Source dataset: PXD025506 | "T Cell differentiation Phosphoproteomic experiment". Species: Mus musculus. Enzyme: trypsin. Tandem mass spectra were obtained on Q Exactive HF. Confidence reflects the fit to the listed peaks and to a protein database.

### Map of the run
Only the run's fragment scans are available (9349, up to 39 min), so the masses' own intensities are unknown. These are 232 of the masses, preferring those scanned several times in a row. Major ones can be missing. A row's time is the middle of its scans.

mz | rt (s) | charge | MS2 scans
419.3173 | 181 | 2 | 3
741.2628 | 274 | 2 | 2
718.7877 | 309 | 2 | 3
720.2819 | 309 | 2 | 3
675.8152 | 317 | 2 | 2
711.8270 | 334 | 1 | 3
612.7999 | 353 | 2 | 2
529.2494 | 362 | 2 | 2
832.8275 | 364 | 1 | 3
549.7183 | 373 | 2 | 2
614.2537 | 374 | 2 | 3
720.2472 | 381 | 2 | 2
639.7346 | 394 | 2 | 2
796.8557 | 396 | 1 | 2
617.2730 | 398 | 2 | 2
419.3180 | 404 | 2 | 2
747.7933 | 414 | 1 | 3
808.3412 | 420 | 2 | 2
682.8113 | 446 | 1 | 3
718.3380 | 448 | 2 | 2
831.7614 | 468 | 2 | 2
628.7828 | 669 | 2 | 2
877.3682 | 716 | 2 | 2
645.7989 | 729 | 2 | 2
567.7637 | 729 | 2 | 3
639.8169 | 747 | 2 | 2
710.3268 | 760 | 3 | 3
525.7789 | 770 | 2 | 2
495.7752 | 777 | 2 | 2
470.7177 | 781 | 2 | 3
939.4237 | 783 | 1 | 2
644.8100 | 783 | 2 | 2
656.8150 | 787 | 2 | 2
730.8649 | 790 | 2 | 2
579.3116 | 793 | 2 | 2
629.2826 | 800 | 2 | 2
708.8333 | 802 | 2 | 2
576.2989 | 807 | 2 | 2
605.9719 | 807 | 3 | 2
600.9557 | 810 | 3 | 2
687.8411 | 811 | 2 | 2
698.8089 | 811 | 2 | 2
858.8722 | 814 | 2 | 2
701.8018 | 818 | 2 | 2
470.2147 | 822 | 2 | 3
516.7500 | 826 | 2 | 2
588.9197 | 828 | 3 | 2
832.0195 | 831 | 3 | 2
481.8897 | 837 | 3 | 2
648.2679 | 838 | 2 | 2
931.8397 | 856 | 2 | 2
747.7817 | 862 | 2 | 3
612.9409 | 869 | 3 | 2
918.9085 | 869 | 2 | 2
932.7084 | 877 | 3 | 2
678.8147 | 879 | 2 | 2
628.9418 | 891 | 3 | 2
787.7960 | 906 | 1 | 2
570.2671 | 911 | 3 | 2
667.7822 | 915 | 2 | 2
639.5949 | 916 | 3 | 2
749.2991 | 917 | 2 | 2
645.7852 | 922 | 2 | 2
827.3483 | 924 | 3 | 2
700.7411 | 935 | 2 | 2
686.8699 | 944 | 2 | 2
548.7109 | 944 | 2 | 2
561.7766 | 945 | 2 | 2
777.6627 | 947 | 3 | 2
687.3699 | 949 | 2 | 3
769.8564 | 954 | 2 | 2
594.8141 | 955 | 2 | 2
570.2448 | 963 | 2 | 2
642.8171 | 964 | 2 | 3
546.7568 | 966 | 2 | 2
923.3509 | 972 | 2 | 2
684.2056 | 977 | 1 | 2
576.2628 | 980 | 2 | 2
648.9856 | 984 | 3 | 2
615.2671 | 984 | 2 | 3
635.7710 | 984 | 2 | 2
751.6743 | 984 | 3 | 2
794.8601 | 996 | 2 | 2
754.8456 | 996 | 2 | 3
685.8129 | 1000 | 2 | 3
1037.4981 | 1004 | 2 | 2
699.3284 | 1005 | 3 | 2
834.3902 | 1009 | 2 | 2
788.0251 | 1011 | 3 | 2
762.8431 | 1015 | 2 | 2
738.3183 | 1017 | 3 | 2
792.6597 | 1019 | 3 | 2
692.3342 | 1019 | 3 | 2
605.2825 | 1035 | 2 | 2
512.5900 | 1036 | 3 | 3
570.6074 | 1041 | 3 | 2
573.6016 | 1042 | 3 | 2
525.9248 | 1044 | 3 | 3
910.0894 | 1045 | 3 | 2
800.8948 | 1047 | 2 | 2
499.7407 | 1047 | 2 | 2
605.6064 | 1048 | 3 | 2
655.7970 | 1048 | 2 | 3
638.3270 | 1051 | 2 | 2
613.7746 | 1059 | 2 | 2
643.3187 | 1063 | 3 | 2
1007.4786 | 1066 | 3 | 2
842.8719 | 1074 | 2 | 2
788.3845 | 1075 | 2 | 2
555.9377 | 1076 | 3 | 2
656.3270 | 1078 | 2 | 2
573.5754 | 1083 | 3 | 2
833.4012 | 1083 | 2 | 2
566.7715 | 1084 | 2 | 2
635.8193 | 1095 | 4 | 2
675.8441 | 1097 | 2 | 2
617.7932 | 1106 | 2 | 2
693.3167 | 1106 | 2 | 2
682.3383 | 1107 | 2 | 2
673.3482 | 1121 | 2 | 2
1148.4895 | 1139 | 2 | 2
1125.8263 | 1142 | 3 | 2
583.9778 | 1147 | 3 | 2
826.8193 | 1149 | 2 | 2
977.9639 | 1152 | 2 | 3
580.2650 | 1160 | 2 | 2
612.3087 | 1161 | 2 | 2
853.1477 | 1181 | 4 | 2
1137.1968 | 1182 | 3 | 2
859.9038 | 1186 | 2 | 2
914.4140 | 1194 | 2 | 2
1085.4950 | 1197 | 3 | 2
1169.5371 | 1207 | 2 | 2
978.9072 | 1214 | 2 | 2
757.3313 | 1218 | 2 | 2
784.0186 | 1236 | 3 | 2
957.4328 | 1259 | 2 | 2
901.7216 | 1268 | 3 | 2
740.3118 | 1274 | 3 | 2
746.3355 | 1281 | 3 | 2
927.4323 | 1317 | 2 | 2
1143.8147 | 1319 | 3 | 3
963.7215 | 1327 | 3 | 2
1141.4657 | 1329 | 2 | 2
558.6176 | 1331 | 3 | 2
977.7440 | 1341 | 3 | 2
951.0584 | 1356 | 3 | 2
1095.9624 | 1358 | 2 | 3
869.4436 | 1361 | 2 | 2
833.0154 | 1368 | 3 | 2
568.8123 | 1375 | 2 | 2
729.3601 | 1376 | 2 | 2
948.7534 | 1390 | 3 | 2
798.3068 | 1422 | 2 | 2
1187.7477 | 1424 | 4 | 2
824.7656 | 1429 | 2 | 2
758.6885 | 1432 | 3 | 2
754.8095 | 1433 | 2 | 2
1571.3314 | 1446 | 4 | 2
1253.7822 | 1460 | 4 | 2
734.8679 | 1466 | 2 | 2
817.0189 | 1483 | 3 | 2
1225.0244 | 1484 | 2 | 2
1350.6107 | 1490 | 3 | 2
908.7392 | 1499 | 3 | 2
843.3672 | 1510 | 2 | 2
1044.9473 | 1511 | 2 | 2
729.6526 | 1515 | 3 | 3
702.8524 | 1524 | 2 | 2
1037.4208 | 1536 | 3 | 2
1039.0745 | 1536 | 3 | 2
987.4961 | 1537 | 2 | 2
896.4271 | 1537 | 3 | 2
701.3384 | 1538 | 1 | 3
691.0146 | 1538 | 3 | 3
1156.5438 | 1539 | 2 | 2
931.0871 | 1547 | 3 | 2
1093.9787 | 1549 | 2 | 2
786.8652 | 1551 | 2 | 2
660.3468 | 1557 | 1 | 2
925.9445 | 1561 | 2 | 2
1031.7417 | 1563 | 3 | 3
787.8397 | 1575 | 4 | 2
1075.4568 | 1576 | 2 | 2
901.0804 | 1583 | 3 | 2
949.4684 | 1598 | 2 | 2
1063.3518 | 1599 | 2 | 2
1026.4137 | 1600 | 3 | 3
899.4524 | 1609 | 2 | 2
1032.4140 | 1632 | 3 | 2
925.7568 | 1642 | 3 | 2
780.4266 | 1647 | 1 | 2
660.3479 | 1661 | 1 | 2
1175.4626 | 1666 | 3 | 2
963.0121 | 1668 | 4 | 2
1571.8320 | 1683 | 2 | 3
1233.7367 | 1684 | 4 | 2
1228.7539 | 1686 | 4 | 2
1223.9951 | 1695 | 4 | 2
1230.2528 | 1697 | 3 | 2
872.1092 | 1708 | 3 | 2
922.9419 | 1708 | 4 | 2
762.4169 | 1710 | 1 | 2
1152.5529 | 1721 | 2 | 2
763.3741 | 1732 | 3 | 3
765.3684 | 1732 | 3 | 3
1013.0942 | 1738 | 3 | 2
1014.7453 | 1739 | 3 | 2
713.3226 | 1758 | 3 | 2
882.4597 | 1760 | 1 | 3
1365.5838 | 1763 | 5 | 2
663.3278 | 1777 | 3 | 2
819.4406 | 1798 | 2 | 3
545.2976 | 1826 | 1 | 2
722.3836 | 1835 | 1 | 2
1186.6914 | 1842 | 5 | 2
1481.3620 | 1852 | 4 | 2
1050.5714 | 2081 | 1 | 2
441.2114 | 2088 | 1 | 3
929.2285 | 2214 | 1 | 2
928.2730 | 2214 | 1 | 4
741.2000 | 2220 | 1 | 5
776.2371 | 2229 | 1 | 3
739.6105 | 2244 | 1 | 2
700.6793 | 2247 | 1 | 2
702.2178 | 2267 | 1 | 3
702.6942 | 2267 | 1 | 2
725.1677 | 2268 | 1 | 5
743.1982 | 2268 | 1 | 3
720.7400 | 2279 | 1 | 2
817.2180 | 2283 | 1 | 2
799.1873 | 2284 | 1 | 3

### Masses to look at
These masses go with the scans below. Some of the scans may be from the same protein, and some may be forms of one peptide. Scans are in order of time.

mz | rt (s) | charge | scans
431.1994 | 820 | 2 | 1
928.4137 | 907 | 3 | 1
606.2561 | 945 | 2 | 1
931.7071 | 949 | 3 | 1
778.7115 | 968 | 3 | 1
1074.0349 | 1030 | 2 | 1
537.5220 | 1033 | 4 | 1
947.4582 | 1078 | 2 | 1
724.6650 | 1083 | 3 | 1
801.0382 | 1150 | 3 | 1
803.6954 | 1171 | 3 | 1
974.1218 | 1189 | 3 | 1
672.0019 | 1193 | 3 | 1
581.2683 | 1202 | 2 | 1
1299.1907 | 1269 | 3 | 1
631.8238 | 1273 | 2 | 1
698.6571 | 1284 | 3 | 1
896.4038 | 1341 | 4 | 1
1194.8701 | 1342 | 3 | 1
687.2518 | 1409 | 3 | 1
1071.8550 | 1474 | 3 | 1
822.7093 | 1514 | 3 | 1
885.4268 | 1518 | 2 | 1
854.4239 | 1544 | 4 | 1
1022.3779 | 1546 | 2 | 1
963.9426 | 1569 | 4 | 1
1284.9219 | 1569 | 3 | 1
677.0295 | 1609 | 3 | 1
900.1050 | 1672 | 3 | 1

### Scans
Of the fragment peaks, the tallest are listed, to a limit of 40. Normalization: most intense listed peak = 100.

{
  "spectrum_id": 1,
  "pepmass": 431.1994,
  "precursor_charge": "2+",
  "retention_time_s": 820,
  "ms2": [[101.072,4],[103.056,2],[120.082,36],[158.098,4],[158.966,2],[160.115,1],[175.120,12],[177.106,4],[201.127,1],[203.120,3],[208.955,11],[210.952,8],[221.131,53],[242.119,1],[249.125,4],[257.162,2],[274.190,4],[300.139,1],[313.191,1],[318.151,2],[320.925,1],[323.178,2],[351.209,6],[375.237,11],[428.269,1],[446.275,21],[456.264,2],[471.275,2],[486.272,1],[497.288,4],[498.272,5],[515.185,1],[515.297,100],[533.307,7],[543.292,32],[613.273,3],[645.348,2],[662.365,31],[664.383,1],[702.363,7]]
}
Ion assignments:
  515.297 y5-H3PO4
  221.131 a2
  120.082 Imm-F
  662.365 y6-H3PO4
  446.275 y4
  175.120 y1
  375.237 y3
  274.190 y2
  249.125 b2
  613.273 y5
  257.162 y2-NH3
Likeliest peptide: TFS[+79.9663]ATVR (95%)

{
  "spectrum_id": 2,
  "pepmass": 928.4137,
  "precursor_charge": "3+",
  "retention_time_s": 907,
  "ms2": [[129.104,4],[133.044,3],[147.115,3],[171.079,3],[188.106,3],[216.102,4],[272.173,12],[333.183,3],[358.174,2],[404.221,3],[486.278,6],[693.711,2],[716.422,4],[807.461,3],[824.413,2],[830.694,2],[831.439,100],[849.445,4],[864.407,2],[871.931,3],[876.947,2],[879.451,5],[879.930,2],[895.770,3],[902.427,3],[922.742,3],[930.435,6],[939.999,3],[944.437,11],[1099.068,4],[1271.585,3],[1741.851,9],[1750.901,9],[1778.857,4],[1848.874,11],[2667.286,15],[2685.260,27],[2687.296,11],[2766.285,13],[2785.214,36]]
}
Ion assignments:
  1848.874 y16
  1741.851 b15-H3PO4
  1750.901 y16-H3PO4
  129.104 y1-H2O
  216.102 b2
  895.770 precursor-H3PO4+++
  404.221 y4
  133.044 Imm-C(cam)
  939.999 y17-H3PO4++
  333.183 y3
  188.106 a2
  147.115 y1
Likeliest peptide: NTC[+57.0215]NSTEKPEELVRT[+79.9663]PEEANAGEK (90%)

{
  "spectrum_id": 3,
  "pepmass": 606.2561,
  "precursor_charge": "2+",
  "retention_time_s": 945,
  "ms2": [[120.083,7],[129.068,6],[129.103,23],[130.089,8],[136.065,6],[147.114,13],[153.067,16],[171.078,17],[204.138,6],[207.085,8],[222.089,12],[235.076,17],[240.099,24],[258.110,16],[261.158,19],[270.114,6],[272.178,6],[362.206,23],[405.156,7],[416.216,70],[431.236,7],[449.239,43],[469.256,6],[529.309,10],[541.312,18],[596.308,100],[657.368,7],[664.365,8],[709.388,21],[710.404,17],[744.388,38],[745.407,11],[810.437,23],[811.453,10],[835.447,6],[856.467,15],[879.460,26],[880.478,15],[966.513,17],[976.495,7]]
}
Ion assignments:
  596.308 y6
  449.239 y5
  879.460 y9-H3PO4
  129.103 y1-H2O
  810.437 y8
  362.206 y4
  709.388 y7
  261.158 y3
  235.076 b2
  171.078 b2-CH4SO
  147.114 y1
  130.089 y1-NH3
  120.083 Imm-F
  204.138 y2
Likeliest peptide: M[+15.9949]SS[+79.9663]TIFSTGGK (95%)

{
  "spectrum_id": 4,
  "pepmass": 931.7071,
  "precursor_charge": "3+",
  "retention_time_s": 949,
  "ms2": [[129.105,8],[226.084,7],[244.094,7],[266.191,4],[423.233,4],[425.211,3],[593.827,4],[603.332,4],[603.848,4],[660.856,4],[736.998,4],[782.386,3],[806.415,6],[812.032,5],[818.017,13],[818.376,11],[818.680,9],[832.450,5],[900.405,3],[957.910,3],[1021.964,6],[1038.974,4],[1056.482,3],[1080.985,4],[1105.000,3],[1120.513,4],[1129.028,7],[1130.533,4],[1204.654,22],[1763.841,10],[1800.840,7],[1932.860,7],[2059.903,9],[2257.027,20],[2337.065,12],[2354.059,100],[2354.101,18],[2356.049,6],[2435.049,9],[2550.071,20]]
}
Ion assignments:
  1204.654 y10
  2550.071 y21
  129.105 y1-H2O
  244.094 b2
  226.084 b2-H2O
  806.415 y7
  593.827 y10-H2O++
  782.386 y13++
  957.910 y16-H3PO4++
  425.211 y3
Likeliest peptide: ENPPVEDS[+79.9663]S[+79.9663]DEDDKRNPGNLYDK (90%)

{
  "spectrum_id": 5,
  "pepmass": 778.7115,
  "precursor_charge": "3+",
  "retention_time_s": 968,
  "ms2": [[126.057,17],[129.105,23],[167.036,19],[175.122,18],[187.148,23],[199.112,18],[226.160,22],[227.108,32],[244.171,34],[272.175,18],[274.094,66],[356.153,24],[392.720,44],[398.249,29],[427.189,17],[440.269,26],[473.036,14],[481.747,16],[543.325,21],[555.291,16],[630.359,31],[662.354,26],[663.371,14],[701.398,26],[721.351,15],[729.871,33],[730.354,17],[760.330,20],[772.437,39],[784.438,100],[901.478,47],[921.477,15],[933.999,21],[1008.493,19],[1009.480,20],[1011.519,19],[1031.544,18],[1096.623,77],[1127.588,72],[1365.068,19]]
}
Ion assignments:
  784.438 y8
  392.720 y8++
  187.148 a2
  1011.519 y21-H3PO4++
  175.122 y1
Likeliest peptide: TLSS[+79.9663]PSNRPSGEASVPPTSAVGR (35%); else TLS[+79.9663]SPSNRPSGEASVPPTSAVGR (10%)
The fragments leave the site open.

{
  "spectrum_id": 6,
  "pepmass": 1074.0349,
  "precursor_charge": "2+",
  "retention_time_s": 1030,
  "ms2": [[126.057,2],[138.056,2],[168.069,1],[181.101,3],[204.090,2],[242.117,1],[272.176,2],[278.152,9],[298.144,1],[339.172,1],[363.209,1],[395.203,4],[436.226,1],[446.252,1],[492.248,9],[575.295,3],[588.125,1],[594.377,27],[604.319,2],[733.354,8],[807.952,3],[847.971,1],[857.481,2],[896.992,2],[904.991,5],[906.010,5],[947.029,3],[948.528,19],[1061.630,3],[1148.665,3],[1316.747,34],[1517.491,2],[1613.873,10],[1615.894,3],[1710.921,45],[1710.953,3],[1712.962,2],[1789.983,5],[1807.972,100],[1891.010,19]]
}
Ion assignments:
  1807.972 y17
  1710.921 y16
  1316.747 y12
  594.377 y5
  948.528 y8
  1891.010 y18-H2O
  1613.873 y15
  492.248 internal PPPAE
  733.354 b8-H3PO4
  1789.983 y17-H2O
  1148.665 y10
  1061.630 y9
  604.319 b7-H3PO4
  272.176 y2
  298.144 internal PAE
  242.117 b3-H3PO4
  339.172 b4-H3PO4
  436.226 b5-H3PO4
Likeliest peptide: S[+79.9663]ATPPPAEPASLPQEPPKPR (85%); else SAT[+79.9663]PPPAEPASLPQEPPKPR (15%)
The fragments leave the site open.

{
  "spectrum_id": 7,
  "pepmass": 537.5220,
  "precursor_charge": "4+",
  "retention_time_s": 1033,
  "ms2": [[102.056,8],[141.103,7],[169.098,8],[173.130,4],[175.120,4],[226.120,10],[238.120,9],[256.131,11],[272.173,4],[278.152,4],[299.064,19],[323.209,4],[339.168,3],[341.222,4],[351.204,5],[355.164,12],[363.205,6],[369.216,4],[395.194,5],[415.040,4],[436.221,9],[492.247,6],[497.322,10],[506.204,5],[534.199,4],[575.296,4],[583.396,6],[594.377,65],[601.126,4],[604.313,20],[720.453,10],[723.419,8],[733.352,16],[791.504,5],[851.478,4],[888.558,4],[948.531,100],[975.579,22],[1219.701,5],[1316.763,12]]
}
The same neutral mass as scan 6, in a different charge state and at about the same time. A modification may sit on another residue here, which would move the fragments between the two sites. The peaks in common include scan 6's y2, y5 and y8.
Ion assignments:
  948.531 y8
  594.377 y5
  604.313 b7-H3PO4
  733.352 b8-H3PO4
  355.164 internal PQE
  256.131 internal PAS
  497.322 y4
  226.120 internal PQ
  436.221 b5-H3PO4
  238.120 internal PAS-H2O
  723.419 y6
  102.056 Imm-E
  169.098 internal PA
  141.103 internal PA-CO
  492.247 internal PPPAE
  363.205 internal PPPA
  395.194 internal PPAE
  506.204 a5
  851.478 y7
  323.209 internal PPK
  534.199 b5
  175.120 y1
  369.216 internal PASL
  272.173 y2
  339.168 b4-H3PO4
Likeliest peptide: SAT[+79.9663]PPPAEPASLPQEPPKPR (55%); else S[+79.9663]ATPPPAEPASLPQEPPKPR (40%)
The fragments leave the site open.

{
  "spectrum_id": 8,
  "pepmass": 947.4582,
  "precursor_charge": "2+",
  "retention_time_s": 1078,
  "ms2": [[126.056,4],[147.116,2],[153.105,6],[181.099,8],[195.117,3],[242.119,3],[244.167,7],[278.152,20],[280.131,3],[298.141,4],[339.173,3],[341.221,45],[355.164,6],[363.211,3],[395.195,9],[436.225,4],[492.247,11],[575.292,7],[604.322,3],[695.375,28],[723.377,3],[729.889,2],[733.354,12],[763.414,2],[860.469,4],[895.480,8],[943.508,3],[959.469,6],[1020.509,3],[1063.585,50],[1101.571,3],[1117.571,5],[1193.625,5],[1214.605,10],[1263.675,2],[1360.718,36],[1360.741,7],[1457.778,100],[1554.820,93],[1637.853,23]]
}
Against scan 6, this peptide measures about 253.15 Da lighter. Shifted by that mass: that scan's y5 to 341.221 (y3 here), y8 to 695.375 (y6 here), y12 to 1063.585 (y10 here), y15 to 1360.718 (y13 here), y16 to 1457.778 (y14 here).
Ion assignments:
  1457.778 y14
  1554.820 y15
  1063.585 y10
  341.221 y3
  1360.718 y13
  695.375 y6
  1637.853 y16-H2O
  733.354 b8-H3PO4
  492.247 internal PPPAE
  395.195 internal PPAE
  895.480 y8
  244.167 y2
  355.164 internal PQE
  436.225 b5-H3PO4
  298.141 internal PAE
  1101.571 b12-H3PO4
  280.131 internal PAE-H2O
  604.322 b7-H3PO4
  339.173 b4-H3PO4
  242.119 b3-H3PO4
  1263.675 y12
  147.116 y1
Likeliest peptide: S[+79.9663]ATPPPAEPASLPQEPPK (60%); else SAT[+79.9663]PPPAEPASLPQEPPK (40%)
The fragments leave the site open.

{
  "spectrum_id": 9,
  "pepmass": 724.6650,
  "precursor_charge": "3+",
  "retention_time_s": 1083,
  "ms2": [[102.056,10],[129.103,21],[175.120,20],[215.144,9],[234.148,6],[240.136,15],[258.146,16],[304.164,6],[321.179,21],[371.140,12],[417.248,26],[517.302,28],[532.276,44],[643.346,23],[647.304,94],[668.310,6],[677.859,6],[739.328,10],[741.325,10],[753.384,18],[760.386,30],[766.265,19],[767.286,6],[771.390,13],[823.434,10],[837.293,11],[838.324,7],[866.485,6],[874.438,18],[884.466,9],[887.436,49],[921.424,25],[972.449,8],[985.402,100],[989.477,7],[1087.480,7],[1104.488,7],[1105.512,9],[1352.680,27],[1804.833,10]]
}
Ion assignments:
  985.402 y9
  887.436 y9-H3PO4
  517.302 y5
  643.346 y7-H3PO4
  129.103 y1-H2O
  321.179 y3
  753.384 b7-H2O
  258.146 b2
  240.136 b2-H2O
  771.390 b7
  741.325 y7
  102.056 a1
  884.466 b8
  234.148 y2
Likeliest peptide: EKEVDGLLTSDPM[+15.9949]GS[+79.9663]PVSSK (90%)

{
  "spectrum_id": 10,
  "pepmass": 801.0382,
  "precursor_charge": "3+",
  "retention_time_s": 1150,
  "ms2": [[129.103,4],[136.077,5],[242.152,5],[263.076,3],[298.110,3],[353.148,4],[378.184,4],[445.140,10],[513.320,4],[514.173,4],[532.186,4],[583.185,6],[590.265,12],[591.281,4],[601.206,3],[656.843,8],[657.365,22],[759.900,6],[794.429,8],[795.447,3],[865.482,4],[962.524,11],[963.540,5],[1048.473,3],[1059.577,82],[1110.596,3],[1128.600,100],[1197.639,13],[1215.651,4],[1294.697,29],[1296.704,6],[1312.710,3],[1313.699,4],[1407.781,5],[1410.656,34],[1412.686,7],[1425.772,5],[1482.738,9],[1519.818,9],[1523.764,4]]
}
Ion assignments:
  1128.600 y11-H3PO4
  1059.577 y10
  1410.656 y13
  657.365 y6
  962.524 y9
  445.140 b4-H2O
  794.429 y7
  656.843 y13-H3PO4++
  242.152 internal IQ
  1425.772 y14-H3PO4
  1215.651 y12-H3PO4
  513.320 y4
  1523.764 y14
  865.482 y8
  1312.710 y13-H3PO4
  298.110 b3-H2O
Likeliest peptide: EADM[+15.9949]SSIQIPSS[+79.9663]PPAHGSPQLR (80%); else EADM[+15.9949]SSIQIPS[+79.9663]SPPAHGSPQLR (10%)
The fragments leave the site open.

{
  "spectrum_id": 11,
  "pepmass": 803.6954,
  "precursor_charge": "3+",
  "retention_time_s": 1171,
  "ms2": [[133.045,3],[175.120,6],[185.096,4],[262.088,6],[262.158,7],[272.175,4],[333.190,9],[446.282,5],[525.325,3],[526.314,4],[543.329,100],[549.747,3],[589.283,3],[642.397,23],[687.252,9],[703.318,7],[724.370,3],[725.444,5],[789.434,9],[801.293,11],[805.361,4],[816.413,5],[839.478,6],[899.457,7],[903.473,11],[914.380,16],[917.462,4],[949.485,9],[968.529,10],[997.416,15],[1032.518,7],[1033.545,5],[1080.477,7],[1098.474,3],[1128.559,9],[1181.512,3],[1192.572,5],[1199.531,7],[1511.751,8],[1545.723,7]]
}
Ion assignments:
  543.329 y5
  642.397 y6
  914.380 b7
  997.416 b8-H2O
  903.473 y8
  801.293 b6
  789.434 y7
  333.190 y3
  1128.559 y10-CH4SO
  687.252 b5
  703.318 b6-H3PO4
  1032.518 y9
  1199.531 b10-H2O
  839.478 y8-CH4SO
  175.120 y1
  262.088 internal TC[+57.0215]
  816.413 b7-H3PO4
  917.462 b8-H3PO4
  589.283 b5-H3PO4
  1098.474 b9-H2O
Likeliest peptide: TRS[+79.9663]FDNLTTTC[+57.0215]ENM[+15.9949]VPLASR (90%); else T[+79.9663]RSFDNLTTTC[+57.0215]ENM[+15.9949]VPLASR (10%)
The fragments leave the site open.

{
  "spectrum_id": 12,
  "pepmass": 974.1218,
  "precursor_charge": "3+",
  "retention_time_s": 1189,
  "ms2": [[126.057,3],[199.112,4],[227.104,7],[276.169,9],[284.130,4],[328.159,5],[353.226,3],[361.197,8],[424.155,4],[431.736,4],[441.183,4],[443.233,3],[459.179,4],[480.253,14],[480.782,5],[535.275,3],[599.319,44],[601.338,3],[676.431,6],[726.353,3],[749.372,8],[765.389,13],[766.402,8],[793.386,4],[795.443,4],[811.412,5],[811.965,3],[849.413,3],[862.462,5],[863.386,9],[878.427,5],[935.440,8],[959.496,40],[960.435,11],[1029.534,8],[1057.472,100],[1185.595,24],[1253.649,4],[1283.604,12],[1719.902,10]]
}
Ion assignments:
  1057.472 y9
  599.319 y5
  959.496 y9-H3PO4
  1185.595 y11-H3PO4
  480.253 y9-H3PO4++
  765.389 y7-H3PO4
  960.435 y8
  276.169 y2
  863.386 y7
  227.104 internal EP
  811.412 b9
  862.462 y8-H3PO4
  459.179 b5
  793.386 b9-H2O
  431.736 y8-H3PO4++
  441.183 b5-H2O
Likeliest peptide: GQGSEPAAITGGQVGPETPEPPPS[+79.9663]PPETR (90%)

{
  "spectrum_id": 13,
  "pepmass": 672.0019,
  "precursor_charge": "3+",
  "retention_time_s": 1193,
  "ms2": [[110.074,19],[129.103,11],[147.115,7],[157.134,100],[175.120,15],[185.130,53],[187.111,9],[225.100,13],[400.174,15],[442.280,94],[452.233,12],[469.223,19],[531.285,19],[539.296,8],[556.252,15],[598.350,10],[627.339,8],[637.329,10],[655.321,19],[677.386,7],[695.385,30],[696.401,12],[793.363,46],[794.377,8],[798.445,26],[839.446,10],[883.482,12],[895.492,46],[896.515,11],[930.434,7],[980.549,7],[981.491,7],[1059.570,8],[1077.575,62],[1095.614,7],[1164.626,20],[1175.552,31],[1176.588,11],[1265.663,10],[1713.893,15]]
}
Ion assignments:
  157.134 a2
  442.280 y4
  1077.575 y11-H3PO4
  185.130 b2
  793.363 y7
  1175.552 y11
  695.385 y7-H3PO4
  469.223 internal SPFH
  110.074 Imm-H
  175.120 y1
  225.100 internal HS
  839.446 b8
  539.296 y11-H3PO4++
Likeliest peptide: AIVSPFHSPPSTPSS[+79.9663]PGIR (75%); else AIVSPFHSPPSTPS[+79.9663]SPGIR (15%)
The fragments leave the site open.

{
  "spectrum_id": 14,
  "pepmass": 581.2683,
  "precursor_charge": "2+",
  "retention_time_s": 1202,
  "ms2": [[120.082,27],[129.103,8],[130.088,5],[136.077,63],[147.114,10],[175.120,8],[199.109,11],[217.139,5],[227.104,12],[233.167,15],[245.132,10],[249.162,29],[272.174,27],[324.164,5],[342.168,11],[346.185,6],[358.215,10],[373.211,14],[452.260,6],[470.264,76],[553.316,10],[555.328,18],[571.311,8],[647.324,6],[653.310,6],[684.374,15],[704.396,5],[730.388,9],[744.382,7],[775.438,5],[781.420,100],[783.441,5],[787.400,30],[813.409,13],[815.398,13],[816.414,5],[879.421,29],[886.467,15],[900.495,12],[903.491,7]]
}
Ion assignments:
  470.264 y4
  136.077 Imm-Y
  787.400 y7-H3PO4
  249.162 a2
  120.082 Imm-F
  373.211 y3
  227.104 internal PE
  900.495 y8-H3PO4
  199.109 internal TP
  147.114 y1
  129.103 y1-H2O
  571.311 y5
  130.088 y1-NH3
Likeliest peptide: YLS[+79.9663]FTPPEK (98%)

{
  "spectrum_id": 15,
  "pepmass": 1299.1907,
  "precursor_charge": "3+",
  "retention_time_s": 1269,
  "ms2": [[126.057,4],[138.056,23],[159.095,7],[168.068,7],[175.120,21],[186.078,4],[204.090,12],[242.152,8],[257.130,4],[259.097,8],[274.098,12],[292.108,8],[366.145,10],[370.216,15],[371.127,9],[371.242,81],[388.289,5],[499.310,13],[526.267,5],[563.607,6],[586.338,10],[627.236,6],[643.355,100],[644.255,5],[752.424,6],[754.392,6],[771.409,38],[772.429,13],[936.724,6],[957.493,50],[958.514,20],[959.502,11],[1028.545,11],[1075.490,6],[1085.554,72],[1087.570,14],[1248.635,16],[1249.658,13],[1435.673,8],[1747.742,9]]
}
Ion assignments:
  643.355 y6
  371.242 y3
  1085.554 y10
  957.493 y8
  771.409 y7
  175.120 y1
  1248.635 y11
  370.216 b3
  499.310 y4
  1028.545 y9
  586.338 y5
  1747.742 y16-H3PO4
  242.152 b2
  159.095 Imm-W
  754.392 y7-NH3
Likeliest peptide: IQQFDDEEEEEEEGQGSAES[+79.9663]DGEYGAWQGSQPVR (75%); else IQQFDDEEEEEEEGQGS[+79.9663]AESDGEYGAWQGSQPVR (15%)
The fragments leave the site open.

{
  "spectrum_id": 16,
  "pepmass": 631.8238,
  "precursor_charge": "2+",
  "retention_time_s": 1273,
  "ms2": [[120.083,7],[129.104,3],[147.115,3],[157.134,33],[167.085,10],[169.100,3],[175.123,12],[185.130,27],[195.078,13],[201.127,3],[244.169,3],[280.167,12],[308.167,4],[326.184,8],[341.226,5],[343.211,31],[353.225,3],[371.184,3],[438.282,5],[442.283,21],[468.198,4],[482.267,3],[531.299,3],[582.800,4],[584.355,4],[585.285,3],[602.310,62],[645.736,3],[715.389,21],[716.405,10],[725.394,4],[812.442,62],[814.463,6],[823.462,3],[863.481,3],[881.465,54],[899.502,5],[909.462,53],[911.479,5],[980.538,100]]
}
Ion assignments:
  980.538 y9-H3PO4
  602.310 y5
  812.442 y7
  881.465 y8-H3PO4
  157.134 a2
  343.211 y3
  185.130 b2
  715.389 y6
  442.283 y4
  326.184 y3-NH3
  353.225 b4-H3PO4
  585.285 y5-NH3
Likeliest peptide: ALVS[+79.9663]PLC[+57.0215]VPAR (99%)

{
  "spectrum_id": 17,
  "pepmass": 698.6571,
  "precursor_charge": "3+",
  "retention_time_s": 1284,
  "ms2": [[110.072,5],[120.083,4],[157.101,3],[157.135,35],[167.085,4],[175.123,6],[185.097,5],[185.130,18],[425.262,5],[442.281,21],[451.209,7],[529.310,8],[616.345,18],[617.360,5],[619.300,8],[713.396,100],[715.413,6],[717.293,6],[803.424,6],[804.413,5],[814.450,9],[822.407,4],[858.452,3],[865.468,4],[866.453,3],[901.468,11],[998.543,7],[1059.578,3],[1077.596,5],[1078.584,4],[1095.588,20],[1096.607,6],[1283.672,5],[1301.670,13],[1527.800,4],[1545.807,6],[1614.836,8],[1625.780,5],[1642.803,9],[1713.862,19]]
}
Ion assignments:
  713.396 y7
  157.135 a2
  442.281 y4
  1095.588 y11
  616.345 y6
  185.130 b2
  1301.670 y13-H3PO4
  901.468 y9
  814.450 y8
  529.310 y5
  451.209 b8-H3PO4++
  998.543 y10
  1545.807 y15-H3PO4
  175.123 y1
  110.072 Imm-H
  425.262 y4-NH3
  1625.780 y15-H2O
  1077.596 y11-H2O
  120.083 Imm-F
Likeliest peptide: AIVS[+79.9663]PFHS[+79.9663]PPSTPSSPGIR (99%)

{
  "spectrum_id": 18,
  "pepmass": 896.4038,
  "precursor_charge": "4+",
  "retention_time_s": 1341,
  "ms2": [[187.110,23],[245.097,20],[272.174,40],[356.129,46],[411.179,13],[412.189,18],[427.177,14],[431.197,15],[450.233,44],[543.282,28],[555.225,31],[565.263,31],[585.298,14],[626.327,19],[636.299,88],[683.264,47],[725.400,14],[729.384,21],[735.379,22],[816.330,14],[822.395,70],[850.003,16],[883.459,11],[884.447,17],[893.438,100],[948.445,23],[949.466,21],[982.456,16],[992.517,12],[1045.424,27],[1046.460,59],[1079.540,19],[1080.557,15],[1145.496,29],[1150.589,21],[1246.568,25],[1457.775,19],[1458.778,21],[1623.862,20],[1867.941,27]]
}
Ion assignments:
  893.438 y9
  636.299 y6
  822.395 y8
  356.129 b3-H2O
  450.233 y4
  555.225 b5-H2O
  565.263 y5
  1867.941 y19-H3PO4
  187.110 internal SV
  735.379 y7
  1150.589 y12
  729.384 y15++
  1458.778 y15 isotope
  245.097 internal PM[+15.9949]
  1623.862 y17-H3PO4
  1457.775 y15
  1079.540 y11
  816.330 b7
  992.517 y10
Likeliest peptide: EPM[+15.9949]AQQDSGQNTSVQPM[+15.9949]PS[+79.9663]PPLASVASVADSSTR (70%); else EPM[+15.9949]AQQDSGQNTS[+79.9663]VQPM[+15.9949]PSPPLASVASVADSSTR (10%); else EPM[+15.9949]AQQDS[+79.9663]GQNTSVQPM[+15.9949]PSPPLASVASVADSSTR (5%)
The fragments leave the site open.

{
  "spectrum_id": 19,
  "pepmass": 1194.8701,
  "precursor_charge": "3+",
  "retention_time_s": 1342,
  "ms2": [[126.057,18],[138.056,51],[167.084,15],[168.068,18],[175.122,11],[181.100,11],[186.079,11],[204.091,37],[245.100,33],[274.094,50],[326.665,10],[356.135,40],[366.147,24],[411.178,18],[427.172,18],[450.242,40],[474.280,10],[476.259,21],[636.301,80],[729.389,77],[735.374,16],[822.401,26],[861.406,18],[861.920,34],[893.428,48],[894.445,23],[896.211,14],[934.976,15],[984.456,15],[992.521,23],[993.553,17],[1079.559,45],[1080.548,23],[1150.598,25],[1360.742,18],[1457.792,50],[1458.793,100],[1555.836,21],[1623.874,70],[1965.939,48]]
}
Ion assignments:
  636.301 y6
  729.389 y15++
  1623.874 y17-H3PO4
  1457.792 y15
  1965.939 y19
  893.428 y9
  1079.559 y11
  356.135 b3-H2O
  450.242 y4
  822.401 y8
  1150.598 y12
  992.521 y10
  427.172 b4-H2O
  861.406 y17++
  1360.742 y14
  735.374 y7
  175.122 y1
Likeliest peptide: EPM[+15.9949]AQQDSGQNTSVQPM[+15.9949]PS[+79.9663]PPLASVASVADSSTR (45%); else EPM[+15.9949]AQQDS[+79.9663]GQNTSVQPM[+15.9949]PSPPLASVASVADSSTR (5%)
The fragments leave the site open.

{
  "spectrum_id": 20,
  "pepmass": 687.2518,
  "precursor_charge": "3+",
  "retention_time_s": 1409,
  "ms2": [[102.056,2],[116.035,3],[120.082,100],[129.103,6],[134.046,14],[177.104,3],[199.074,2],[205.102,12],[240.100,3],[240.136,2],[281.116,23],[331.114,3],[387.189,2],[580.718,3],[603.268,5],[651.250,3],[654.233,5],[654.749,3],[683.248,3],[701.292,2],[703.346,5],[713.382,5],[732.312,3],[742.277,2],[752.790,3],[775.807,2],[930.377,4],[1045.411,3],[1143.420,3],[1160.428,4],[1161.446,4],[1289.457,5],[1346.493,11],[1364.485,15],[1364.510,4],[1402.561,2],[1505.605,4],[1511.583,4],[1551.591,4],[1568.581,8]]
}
Ion assignments:
  120.082 Imm-F
  281.116 y2
  1364.485 b12-H3PO4
  134.046 y1
  1568.581 b14-H3PO4
  654.233 b11-H3PO4++
  603.268 b5
  1161.446 y10
  1160.428 b10-H3PO4
  930.377 b8-H3PO4
  580.718 b10-H3PO4++
  732.312 b6
  116.035 y1-H2O
  1045.411 b9-H3PO4
  240.136 b2-H2O
  102.056 Imm-E
  387.189 b3
Likeliest peptide: KEESEES[+79.9663]EDDM[+15.9949]GFGLFD (99%)

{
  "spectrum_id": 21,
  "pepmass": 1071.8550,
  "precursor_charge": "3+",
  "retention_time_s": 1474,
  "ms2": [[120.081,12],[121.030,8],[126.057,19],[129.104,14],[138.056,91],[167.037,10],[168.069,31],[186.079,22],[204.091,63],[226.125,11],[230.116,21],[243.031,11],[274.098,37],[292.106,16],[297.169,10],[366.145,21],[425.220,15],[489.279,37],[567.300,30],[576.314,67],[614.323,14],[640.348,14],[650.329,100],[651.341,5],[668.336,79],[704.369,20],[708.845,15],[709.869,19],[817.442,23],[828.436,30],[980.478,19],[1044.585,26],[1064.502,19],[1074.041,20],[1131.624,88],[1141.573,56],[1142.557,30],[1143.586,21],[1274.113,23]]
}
Ion assignments:
  650.329 b7-H2O
  1131.624 y11
  668.336 b7
  576.314 y6
  489.279 y5
  567.300 b6
  1044.585 y10
  817.442 y8
  704.369 y7
  425.220 b4
  640.348 a7
  129.104 y1-H2O
Likeliest peptide: HSVTAATPPPS[+79.9663]PTSGESGDLLSNLLQSPSSAK (45%); else HSVTAATPPPSPTSGES[+79.9663]GDLLSNLLQSPSSAK (5%)
The fragments leave the site open.

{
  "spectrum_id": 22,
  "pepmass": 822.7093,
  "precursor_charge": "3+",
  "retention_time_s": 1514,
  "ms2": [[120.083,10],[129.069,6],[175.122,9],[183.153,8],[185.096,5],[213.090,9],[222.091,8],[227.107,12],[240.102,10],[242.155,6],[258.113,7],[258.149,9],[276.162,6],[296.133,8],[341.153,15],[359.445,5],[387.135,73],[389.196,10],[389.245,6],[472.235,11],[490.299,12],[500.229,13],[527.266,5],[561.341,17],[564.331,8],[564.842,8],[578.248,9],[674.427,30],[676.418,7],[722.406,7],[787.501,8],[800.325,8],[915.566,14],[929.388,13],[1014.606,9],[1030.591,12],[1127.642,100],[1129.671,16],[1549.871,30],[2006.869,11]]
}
Ion assignments:
  1127.642 y10
  387.135 b3-H2O
  674.427 y6
  561.341 y5
  341.153 b3-CH4SO
  915.566 y8
  929.388 b8-NH3
  500.229 b4-H2O
  490.299 y4
  227.107 internal PE
  1030.591 y9
  240.102 b2-H2O
  213.090 internal PD
  258.149 y2-H2O
  787.501 y7
  564.331 y10++
  258.113 b2
  389.245 y3
  276.162 y2
  242.155 internal IQ
  185.096 internal PD-CO
Likeliest peptide: EQM[+15.9949]IQGQDS[+79.9663]PEPDQLLATLEK (90%)

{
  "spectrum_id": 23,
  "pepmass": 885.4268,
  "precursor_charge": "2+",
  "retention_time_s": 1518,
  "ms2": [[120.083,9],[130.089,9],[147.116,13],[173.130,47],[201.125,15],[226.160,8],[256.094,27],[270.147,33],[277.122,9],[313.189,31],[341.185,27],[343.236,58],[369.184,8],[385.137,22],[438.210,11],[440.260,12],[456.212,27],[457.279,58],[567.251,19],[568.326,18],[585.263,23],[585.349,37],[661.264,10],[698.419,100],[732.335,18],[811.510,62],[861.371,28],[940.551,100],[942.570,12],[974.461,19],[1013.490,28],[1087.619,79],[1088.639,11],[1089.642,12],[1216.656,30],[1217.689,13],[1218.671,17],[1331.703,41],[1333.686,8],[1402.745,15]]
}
Ion assignments:
  698.419 y6
  940.551 y8
  1087.619 y9
  811.510 y7
  343.236 y3
  457.279 y4
  173.130 a2
  1331.703 y11
  585.349 y5
  270.147 b3-H3PO4
  1216.656 y10
  861.371 b8-H3PO4
  341.185 b4-H3PO4
  456.212 b5-H3PO4
  585.263 b6-H3PO4
  974.461 b9-H3PO4
  732.335 b7-H3PO4
  201.125 b2
  1402.745 y12
  147.116 y1
  440.260 y4-NH3
  277.122 internal EF
  130.089 y1-NH3
  120.083 Imm-F
Likeliest peptide: SLS[+79.9663]ADEFEILQNPVK (85%); else S[+79.9663]LSADEFEILQNPVK (15%)
The fragments leave the site open.

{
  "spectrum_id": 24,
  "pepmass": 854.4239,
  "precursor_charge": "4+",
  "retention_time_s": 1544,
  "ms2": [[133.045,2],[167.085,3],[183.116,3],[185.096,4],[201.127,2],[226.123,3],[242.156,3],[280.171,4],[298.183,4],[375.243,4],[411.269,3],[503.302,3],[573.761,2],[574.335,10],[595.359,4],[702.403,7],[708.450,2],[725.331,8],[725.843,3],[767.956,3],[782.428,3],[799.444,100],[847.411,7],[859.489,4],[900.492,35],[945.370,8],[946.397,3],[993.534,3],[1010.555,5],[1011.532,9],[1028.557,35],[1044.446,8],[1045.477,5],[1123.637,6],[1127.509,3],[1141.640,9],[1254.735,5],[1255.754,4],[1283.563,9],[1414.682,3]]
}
Ion assignments:
  799.444 y7
  900.492 y8
  1028.557 y9
  574.335 y5
  1141.640 y10
  1011.532 y9-NH3
  945.370 b8
  1044.446 b9
  847.411 b8-H3PO4
  702.403 y6
  1123.637 y10-H2O
  1010.555 y9-H2O
  1254.735 y11
  859.489 y16-H2O++
  375.243 y3
  782.428 y7-NH3
  503.302 y4
  201.127 internal VT
  133.045 Imm-C(cam)
Likeliest peptide: VDS[+79.9663]PSHELVTSSLC[+57.0215]SPSPSLLLQTPQAQSLR (70%); else VDSPS[+79.9663]HELVTSSLC[+57.0215]SPSPSLLLQTPQAQSLR (15%)
The fragments leave the site open.

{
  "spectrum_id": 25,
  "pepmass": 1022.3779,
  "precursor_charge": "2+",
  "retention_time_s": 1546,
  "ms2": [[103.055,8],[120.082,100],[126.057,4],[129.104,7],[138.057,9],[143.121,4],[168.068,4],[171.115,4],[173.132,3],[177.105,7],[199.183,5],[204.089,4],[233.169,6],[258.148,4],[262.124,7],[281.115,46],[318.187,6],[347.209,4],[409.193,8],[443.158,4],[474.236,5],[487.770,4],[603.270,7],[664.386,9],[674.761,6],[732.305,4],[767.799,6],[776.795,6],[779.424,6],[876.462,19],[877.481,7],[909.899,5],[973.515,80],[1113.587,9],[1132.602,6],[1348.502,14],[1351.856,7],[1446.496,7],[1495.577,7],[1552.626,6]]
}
Against scan 20, this peptide measures about 15.99 Da lighter. Shared peaks include that scan's b5, b6 and y2.
Ion assignments:
  120.082 Imm-F
  281.115 y2
  1348.502 b12-H3PO4
  603.270 b5
  1495.577 b13-H3PO4
  776.795 b14-H3PO4++
  732.305 b6
  258.148 b2
  171.115 internal GL
Likeliest peptide: KEESEES[+79.9663]EDDMGFGLFD (90%)

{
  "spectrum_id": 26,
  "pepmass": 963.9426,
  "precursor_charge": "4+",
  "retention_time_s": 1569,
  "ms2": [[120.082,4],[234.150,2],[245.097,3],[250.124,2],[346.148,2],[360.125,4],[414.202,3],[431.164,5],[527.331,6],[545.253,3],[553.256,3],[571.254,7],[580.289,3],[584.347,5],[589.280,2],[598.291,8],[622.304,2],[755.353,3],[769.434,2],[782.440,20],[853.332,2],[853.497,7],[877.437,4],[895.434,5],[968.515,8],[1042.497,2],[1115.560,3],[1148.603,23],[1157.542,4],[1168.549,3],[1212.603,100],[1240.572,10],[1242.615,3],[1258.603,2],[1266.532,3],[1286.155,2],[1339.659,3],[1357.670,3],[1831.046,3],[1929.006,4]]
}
Ion assignments:
  1212.603 y12
  1148.603 y12-CH4SO
  782.440 y8
  968.515 y10
  598.291 y12-NH3++
  853.497 y9
  527.331 y5
  431.164 internal PM[+15.9949]DA
  584.347 y6
  120.082 Imm-F
  360.125 internal PM[+15.9949]D
  414.202 internal PSTQ
  245.097 internal PM[+15.9949]
  1115.560 y11
  1266.532 b12-H2O
  234.150 y2
  622.304 internal PPGPSW
  853.332 b8-H2O
Likeliest peptide: TS[+79.9663]PSSFPSPSTQPPGPSWTATFDTVPM[+15.9949]DAPTGPPVSK (20%); else TSPSSFPS[+79.9663]PSTQPPGPSWTATFDTVPM[+15.9949]DAPTGPPVSK (15%); else TSPSS[+79.9663]FPSPSTQPPGPSWTATFDTVPM[+15.9949]DAPTGPPVSK (5%); else TSPS[+79.9663]SFPSPSTQPPGPSWTATFDTVPM[+15.9949]DAPTGPPVSK (5%)
The fragments leave the site open.

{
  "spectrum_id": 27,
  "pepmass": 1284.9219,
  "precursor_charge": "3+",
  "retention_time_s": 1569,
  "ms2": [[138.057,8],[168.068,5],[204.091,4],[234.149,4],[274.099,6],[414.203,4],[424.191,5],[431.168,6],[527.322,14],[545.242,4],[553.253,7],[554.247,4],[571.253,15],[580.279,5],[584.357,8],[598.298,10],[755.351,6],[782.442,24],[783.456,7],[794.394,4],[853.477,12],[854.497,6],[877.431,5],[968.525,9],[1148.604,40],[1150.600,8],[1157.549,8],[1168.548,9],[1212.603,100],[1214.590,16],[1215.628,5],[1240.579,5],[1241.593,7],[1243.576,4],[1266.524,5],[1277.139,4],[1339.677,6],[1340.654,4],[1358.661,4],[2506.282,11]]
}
Ion assignments:
  1212.603 y12
  1148.604 y12-CH4SO
  782.442 y8
  527.322 y5
  853.477 y9
  598.298 y12-NH3++
  968.525 y10
  1266.524 b12-H2O
  1340.654 y26-NH3++
  234.149 y2
  414.203 internal PSTQ
Likeliest peptide: TSPSSFPS[+79.9663]PSTQPPGPSWTATFDTVPM[+15.9949]DAPTGPPVSK (25%); else TS[+79.9663]PSSFPSPSTQPPGPSWTATFDTVPM[+15.9949]DAPTGPPVSK (15%); else TSPSS[+79.9663]FPSPSTQPPGPSWTATFDTVPM[+15.9949]DAPTGPPVSK (5%)
The fragments leave the site open.

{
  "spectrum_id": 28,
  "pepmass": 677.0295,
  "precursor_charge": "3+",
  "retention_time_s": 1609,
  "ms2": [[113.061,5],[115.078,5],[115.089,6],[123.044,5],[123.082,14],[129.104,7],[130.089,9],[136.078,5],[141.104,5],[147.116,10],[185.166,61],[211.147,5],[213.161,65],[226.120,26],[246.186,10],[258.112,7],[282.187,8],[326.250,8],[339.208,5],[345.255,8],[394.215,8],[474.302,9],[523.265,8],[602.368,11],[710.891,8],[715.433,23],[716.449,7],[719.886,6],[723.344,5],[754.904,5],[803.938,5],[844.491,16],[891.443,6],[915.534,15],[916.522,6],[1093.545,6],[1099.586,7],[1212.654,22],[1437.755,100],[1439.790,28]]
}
Ion assignments:
  1437.755 y13-H3PO4
  213.161 b2
  185.166 a2
  226.120 internal PQ
  715.433 y6
  1212.654 y11-H3PO4
  844.491 y7
  915.534 y8
  602.368 y5
  147.116 y1
  246.186 y2
  474.302 y4
  130.089 y1-NH3
  282.187 internal LPA
  326.250 b3
  345.255 y3
  394.215 internal PAPQ
  129.104 y1-H2O
  1099.586 y10-H3PO4
  258.112 internal QE
  339.208 internal PQI
  211.147 internal LP
  754.904 y14-H3PO4++
Likeliest peptide: LVLPAPQIS[+79.9663]DAELQEVVK (99%)

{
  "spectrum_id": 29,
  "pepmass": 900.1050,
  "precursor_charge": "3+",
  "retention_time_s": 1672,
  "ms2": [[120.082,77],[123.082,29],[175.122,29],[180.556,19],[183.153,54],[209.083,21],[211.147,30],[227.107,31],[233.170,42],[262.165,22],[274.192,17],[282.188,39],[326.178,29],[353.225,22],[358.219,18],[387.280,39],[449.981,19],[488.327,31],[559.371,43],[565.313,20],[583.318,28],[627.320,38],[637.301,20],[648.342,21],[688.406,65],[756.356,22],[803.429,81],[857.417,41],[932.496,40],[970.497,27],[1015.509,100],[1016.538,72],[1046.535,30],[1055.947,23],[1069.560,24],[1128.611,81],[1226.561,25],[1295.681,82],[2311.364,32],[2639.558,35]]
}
Ion assignments:
  1015.509 y9-H3PO4
  803.429 y7
  1128.611 y10-H3PO4
  120.082 Imm-F
  688.406 y6
  559.371 y5
  233.170 a2
  932.496 y8
  282.188 internal PIA
  387.280 y3
  488.327 y4
  175.122 y1
  583.318 internal PIAATE
  353.225 internal PIAA
  358.219 b3
  274.192 y2
Likeliest peptide: LFPIAATELEGDSGAIT[+79.9663]EDEATLVR (90%)

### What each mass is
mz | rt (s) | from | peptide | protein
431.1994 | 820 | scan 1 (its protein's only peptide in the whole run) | TFS[+79.9663]ATVR | Carhsp1 (rests on one peptide)
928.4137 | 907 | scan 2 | NTC[+57.0215]NSTEKPEELVRT[+79.9663]PEEANAGEK | Rcsd1
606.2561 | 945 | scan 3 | M[+15.9949]SS[+79.9663]TIFSTGGK | Pak2
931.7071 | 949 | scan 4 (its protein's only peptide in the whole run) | ENPPVEDS[+79.9663]S[+79.9663]DEDDKRNPGNLYDK | Stt3b (rests on one peptide)
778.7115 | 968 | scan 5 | TLSS[+79.9663]PSNRPSGEASVPPTSAVGR (only a guess) | a variant or close relative of Atxn2l, if the peptide is right
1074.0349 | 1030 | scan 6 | S[+79.9663]ATPPPAEPASLPQEPPKPR (site uncertain) | G3bp2
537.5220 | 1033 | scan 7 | SAT[+79.9663]PPPAEPASLPQEPPKPR (site uncertain) | G3bp2
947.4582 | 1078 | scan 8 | S[+79.9663]ATPPPAEPASLPQEPPK (site uncertain) | G3bp2
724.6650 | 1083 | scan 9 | EKEVDGLLTSDPM[+15.9949]GS[+79.9663]PVSSK | Atxn2l
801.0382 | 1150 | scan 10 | EADM[+15.9949]SSIQIPSS[+79.9663]PPAHGSPQLR (site uncertain) | Ppp6r1
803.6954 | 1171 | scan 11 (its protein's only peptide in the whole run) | TRS[+79.9663]FDNLTTTC[+57.0215]ENM[+15.9949]VPLASR (site uncertain) | Mtmr3 (rests on one peptide)
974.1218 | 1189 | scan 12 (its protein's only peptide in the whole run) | GQGSEPAAITGGQVGPETPEPPPS[+79.9663]PPETR | Ehbp1l1 (rests on one peptide)
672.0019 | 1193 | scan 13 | AIVSPFHSPPSTPSS[+79.9663]PGIR (site uncertain) | Rcsd1
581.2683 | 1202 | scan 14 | YLS[+79.9663]FTPPEK | Pak2
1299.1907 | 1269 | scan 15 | IQQFDDEEEEEEEGQGSAES[+79.9663]DGEYGAWQGSQPVR (site uncertain) | Ppp6r1
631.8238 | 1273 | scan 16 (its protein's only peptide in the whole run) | ALVS[+79.9663]PLC[+57.0215]VPAR | Gtse1 (rests on one peptide)
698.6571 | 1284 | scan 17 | AIVS[+79.9663]PFHS[+79.9663]PPSTPSSPGIR | Rcsd1
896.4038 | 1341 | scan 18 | EPM[+15.9949]AQQDSGQNTSVQPM[+15.9949]PS[+79.9663]PPLASVASVADSSTR (site uncertain) | Daxx
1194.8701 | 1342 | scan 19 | EPM[+15.9949]AQQDSGQNTSVQPM[+15.9949]PS[+79.9663]PPLASVASVADSSTR (only a guess) | Daxx, if the peptide is right
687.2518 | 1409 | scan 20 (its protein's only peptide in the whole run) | KEESEES[+79.9663]EDDM[+15.9949]GFGLFD | Rplp1 (rests on one peptide)
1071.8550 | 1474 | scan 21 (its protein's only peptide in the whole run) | HSVTAATPPPS[+79.9663]PTSGESGDLLSNLLQSPSSAK (only a guess) | Xpo6, if the peptide is right (rests on one peptide)
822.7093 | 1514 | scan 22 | EQM[+15.9949]IQGQDS[+79.9663]PEPDQLLATLEK | Ppp6r1
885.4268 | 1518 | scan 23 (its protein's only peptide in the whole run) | SLS[+79.9663]ADEFEILQNPVK (site uncertain) | Resf1 (rests on one peptide)
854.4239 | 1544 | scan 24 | VDS[+79.9663]PSHELVTSSLC[+57.0215]SPSPSLLLQTPQAQSLR (site uncertain) | Daxx
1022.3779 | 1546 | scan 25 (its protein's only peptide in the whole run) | KEESEES[+79.9663]EDDMGFGLFD | Rplp1 (rests on one peptide)
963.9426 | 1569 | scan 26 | TS[+79.9663]PSSFPSPSTQPPGPSWTATFDTVPM[+15.9949]DAPTGPPVSK (only a guess) | Ppp6r1, if the peptide is right
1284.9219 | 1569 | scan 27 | TSPSSFPS[+79.9663]PSTQPPGPSWTATFDTVPM[+15.9949]DAPTGPPVSK (only a guess) | Ppp6r1, if the peptide is right
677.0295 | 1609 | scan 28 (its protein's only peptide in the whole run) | LVLPAPQIS[+79.9663]DAELQEVVK | Cdc5l (rests on one peptide)
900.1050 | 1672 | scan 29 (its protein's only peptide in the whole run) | LFPIAATELEGDSGAIT[+79.9663]EDEATLVR | Phkg2 (rests on one peptide)

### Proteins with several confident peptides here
- Scans 2, 13 and 17: 2 peptides of CapZ-interacting protein (Rcsd1, Q3UZA1). These scans cover residues 113-131 and 242-265 of its 412 residues.
- Scans 3 and 14: 2 peptides of Serine/threonine-protein kinase PAK 2 (Pak2, Q8CIN4). These scans cover residues 18-28 and 139-147 of its 524 residues.
- Scans 6, 7 and 8: 2 peptides of Ras GTPase-activating protein-binding protein 2 (G3bp2, Q3U931). These scans cover residues 225-244 of its 448 residues.
- Scans 10, 15 and 22: 3 peptides of Serine/threonine-protein phosphatase 6 regulatory subunit 1 (Ppp6r1, Q7TSI3). These scans cover residues 224-244, 617-650 and 728-749 of its 856 residues. Scans 26 and 27 may belong here too.
- Scans 18 and 24: 2 peptides of Death domain-associated protein 6 (Daxx, O35613). These scans cover residues 651-715 of its 739 residues. Scan 19 may belong here too.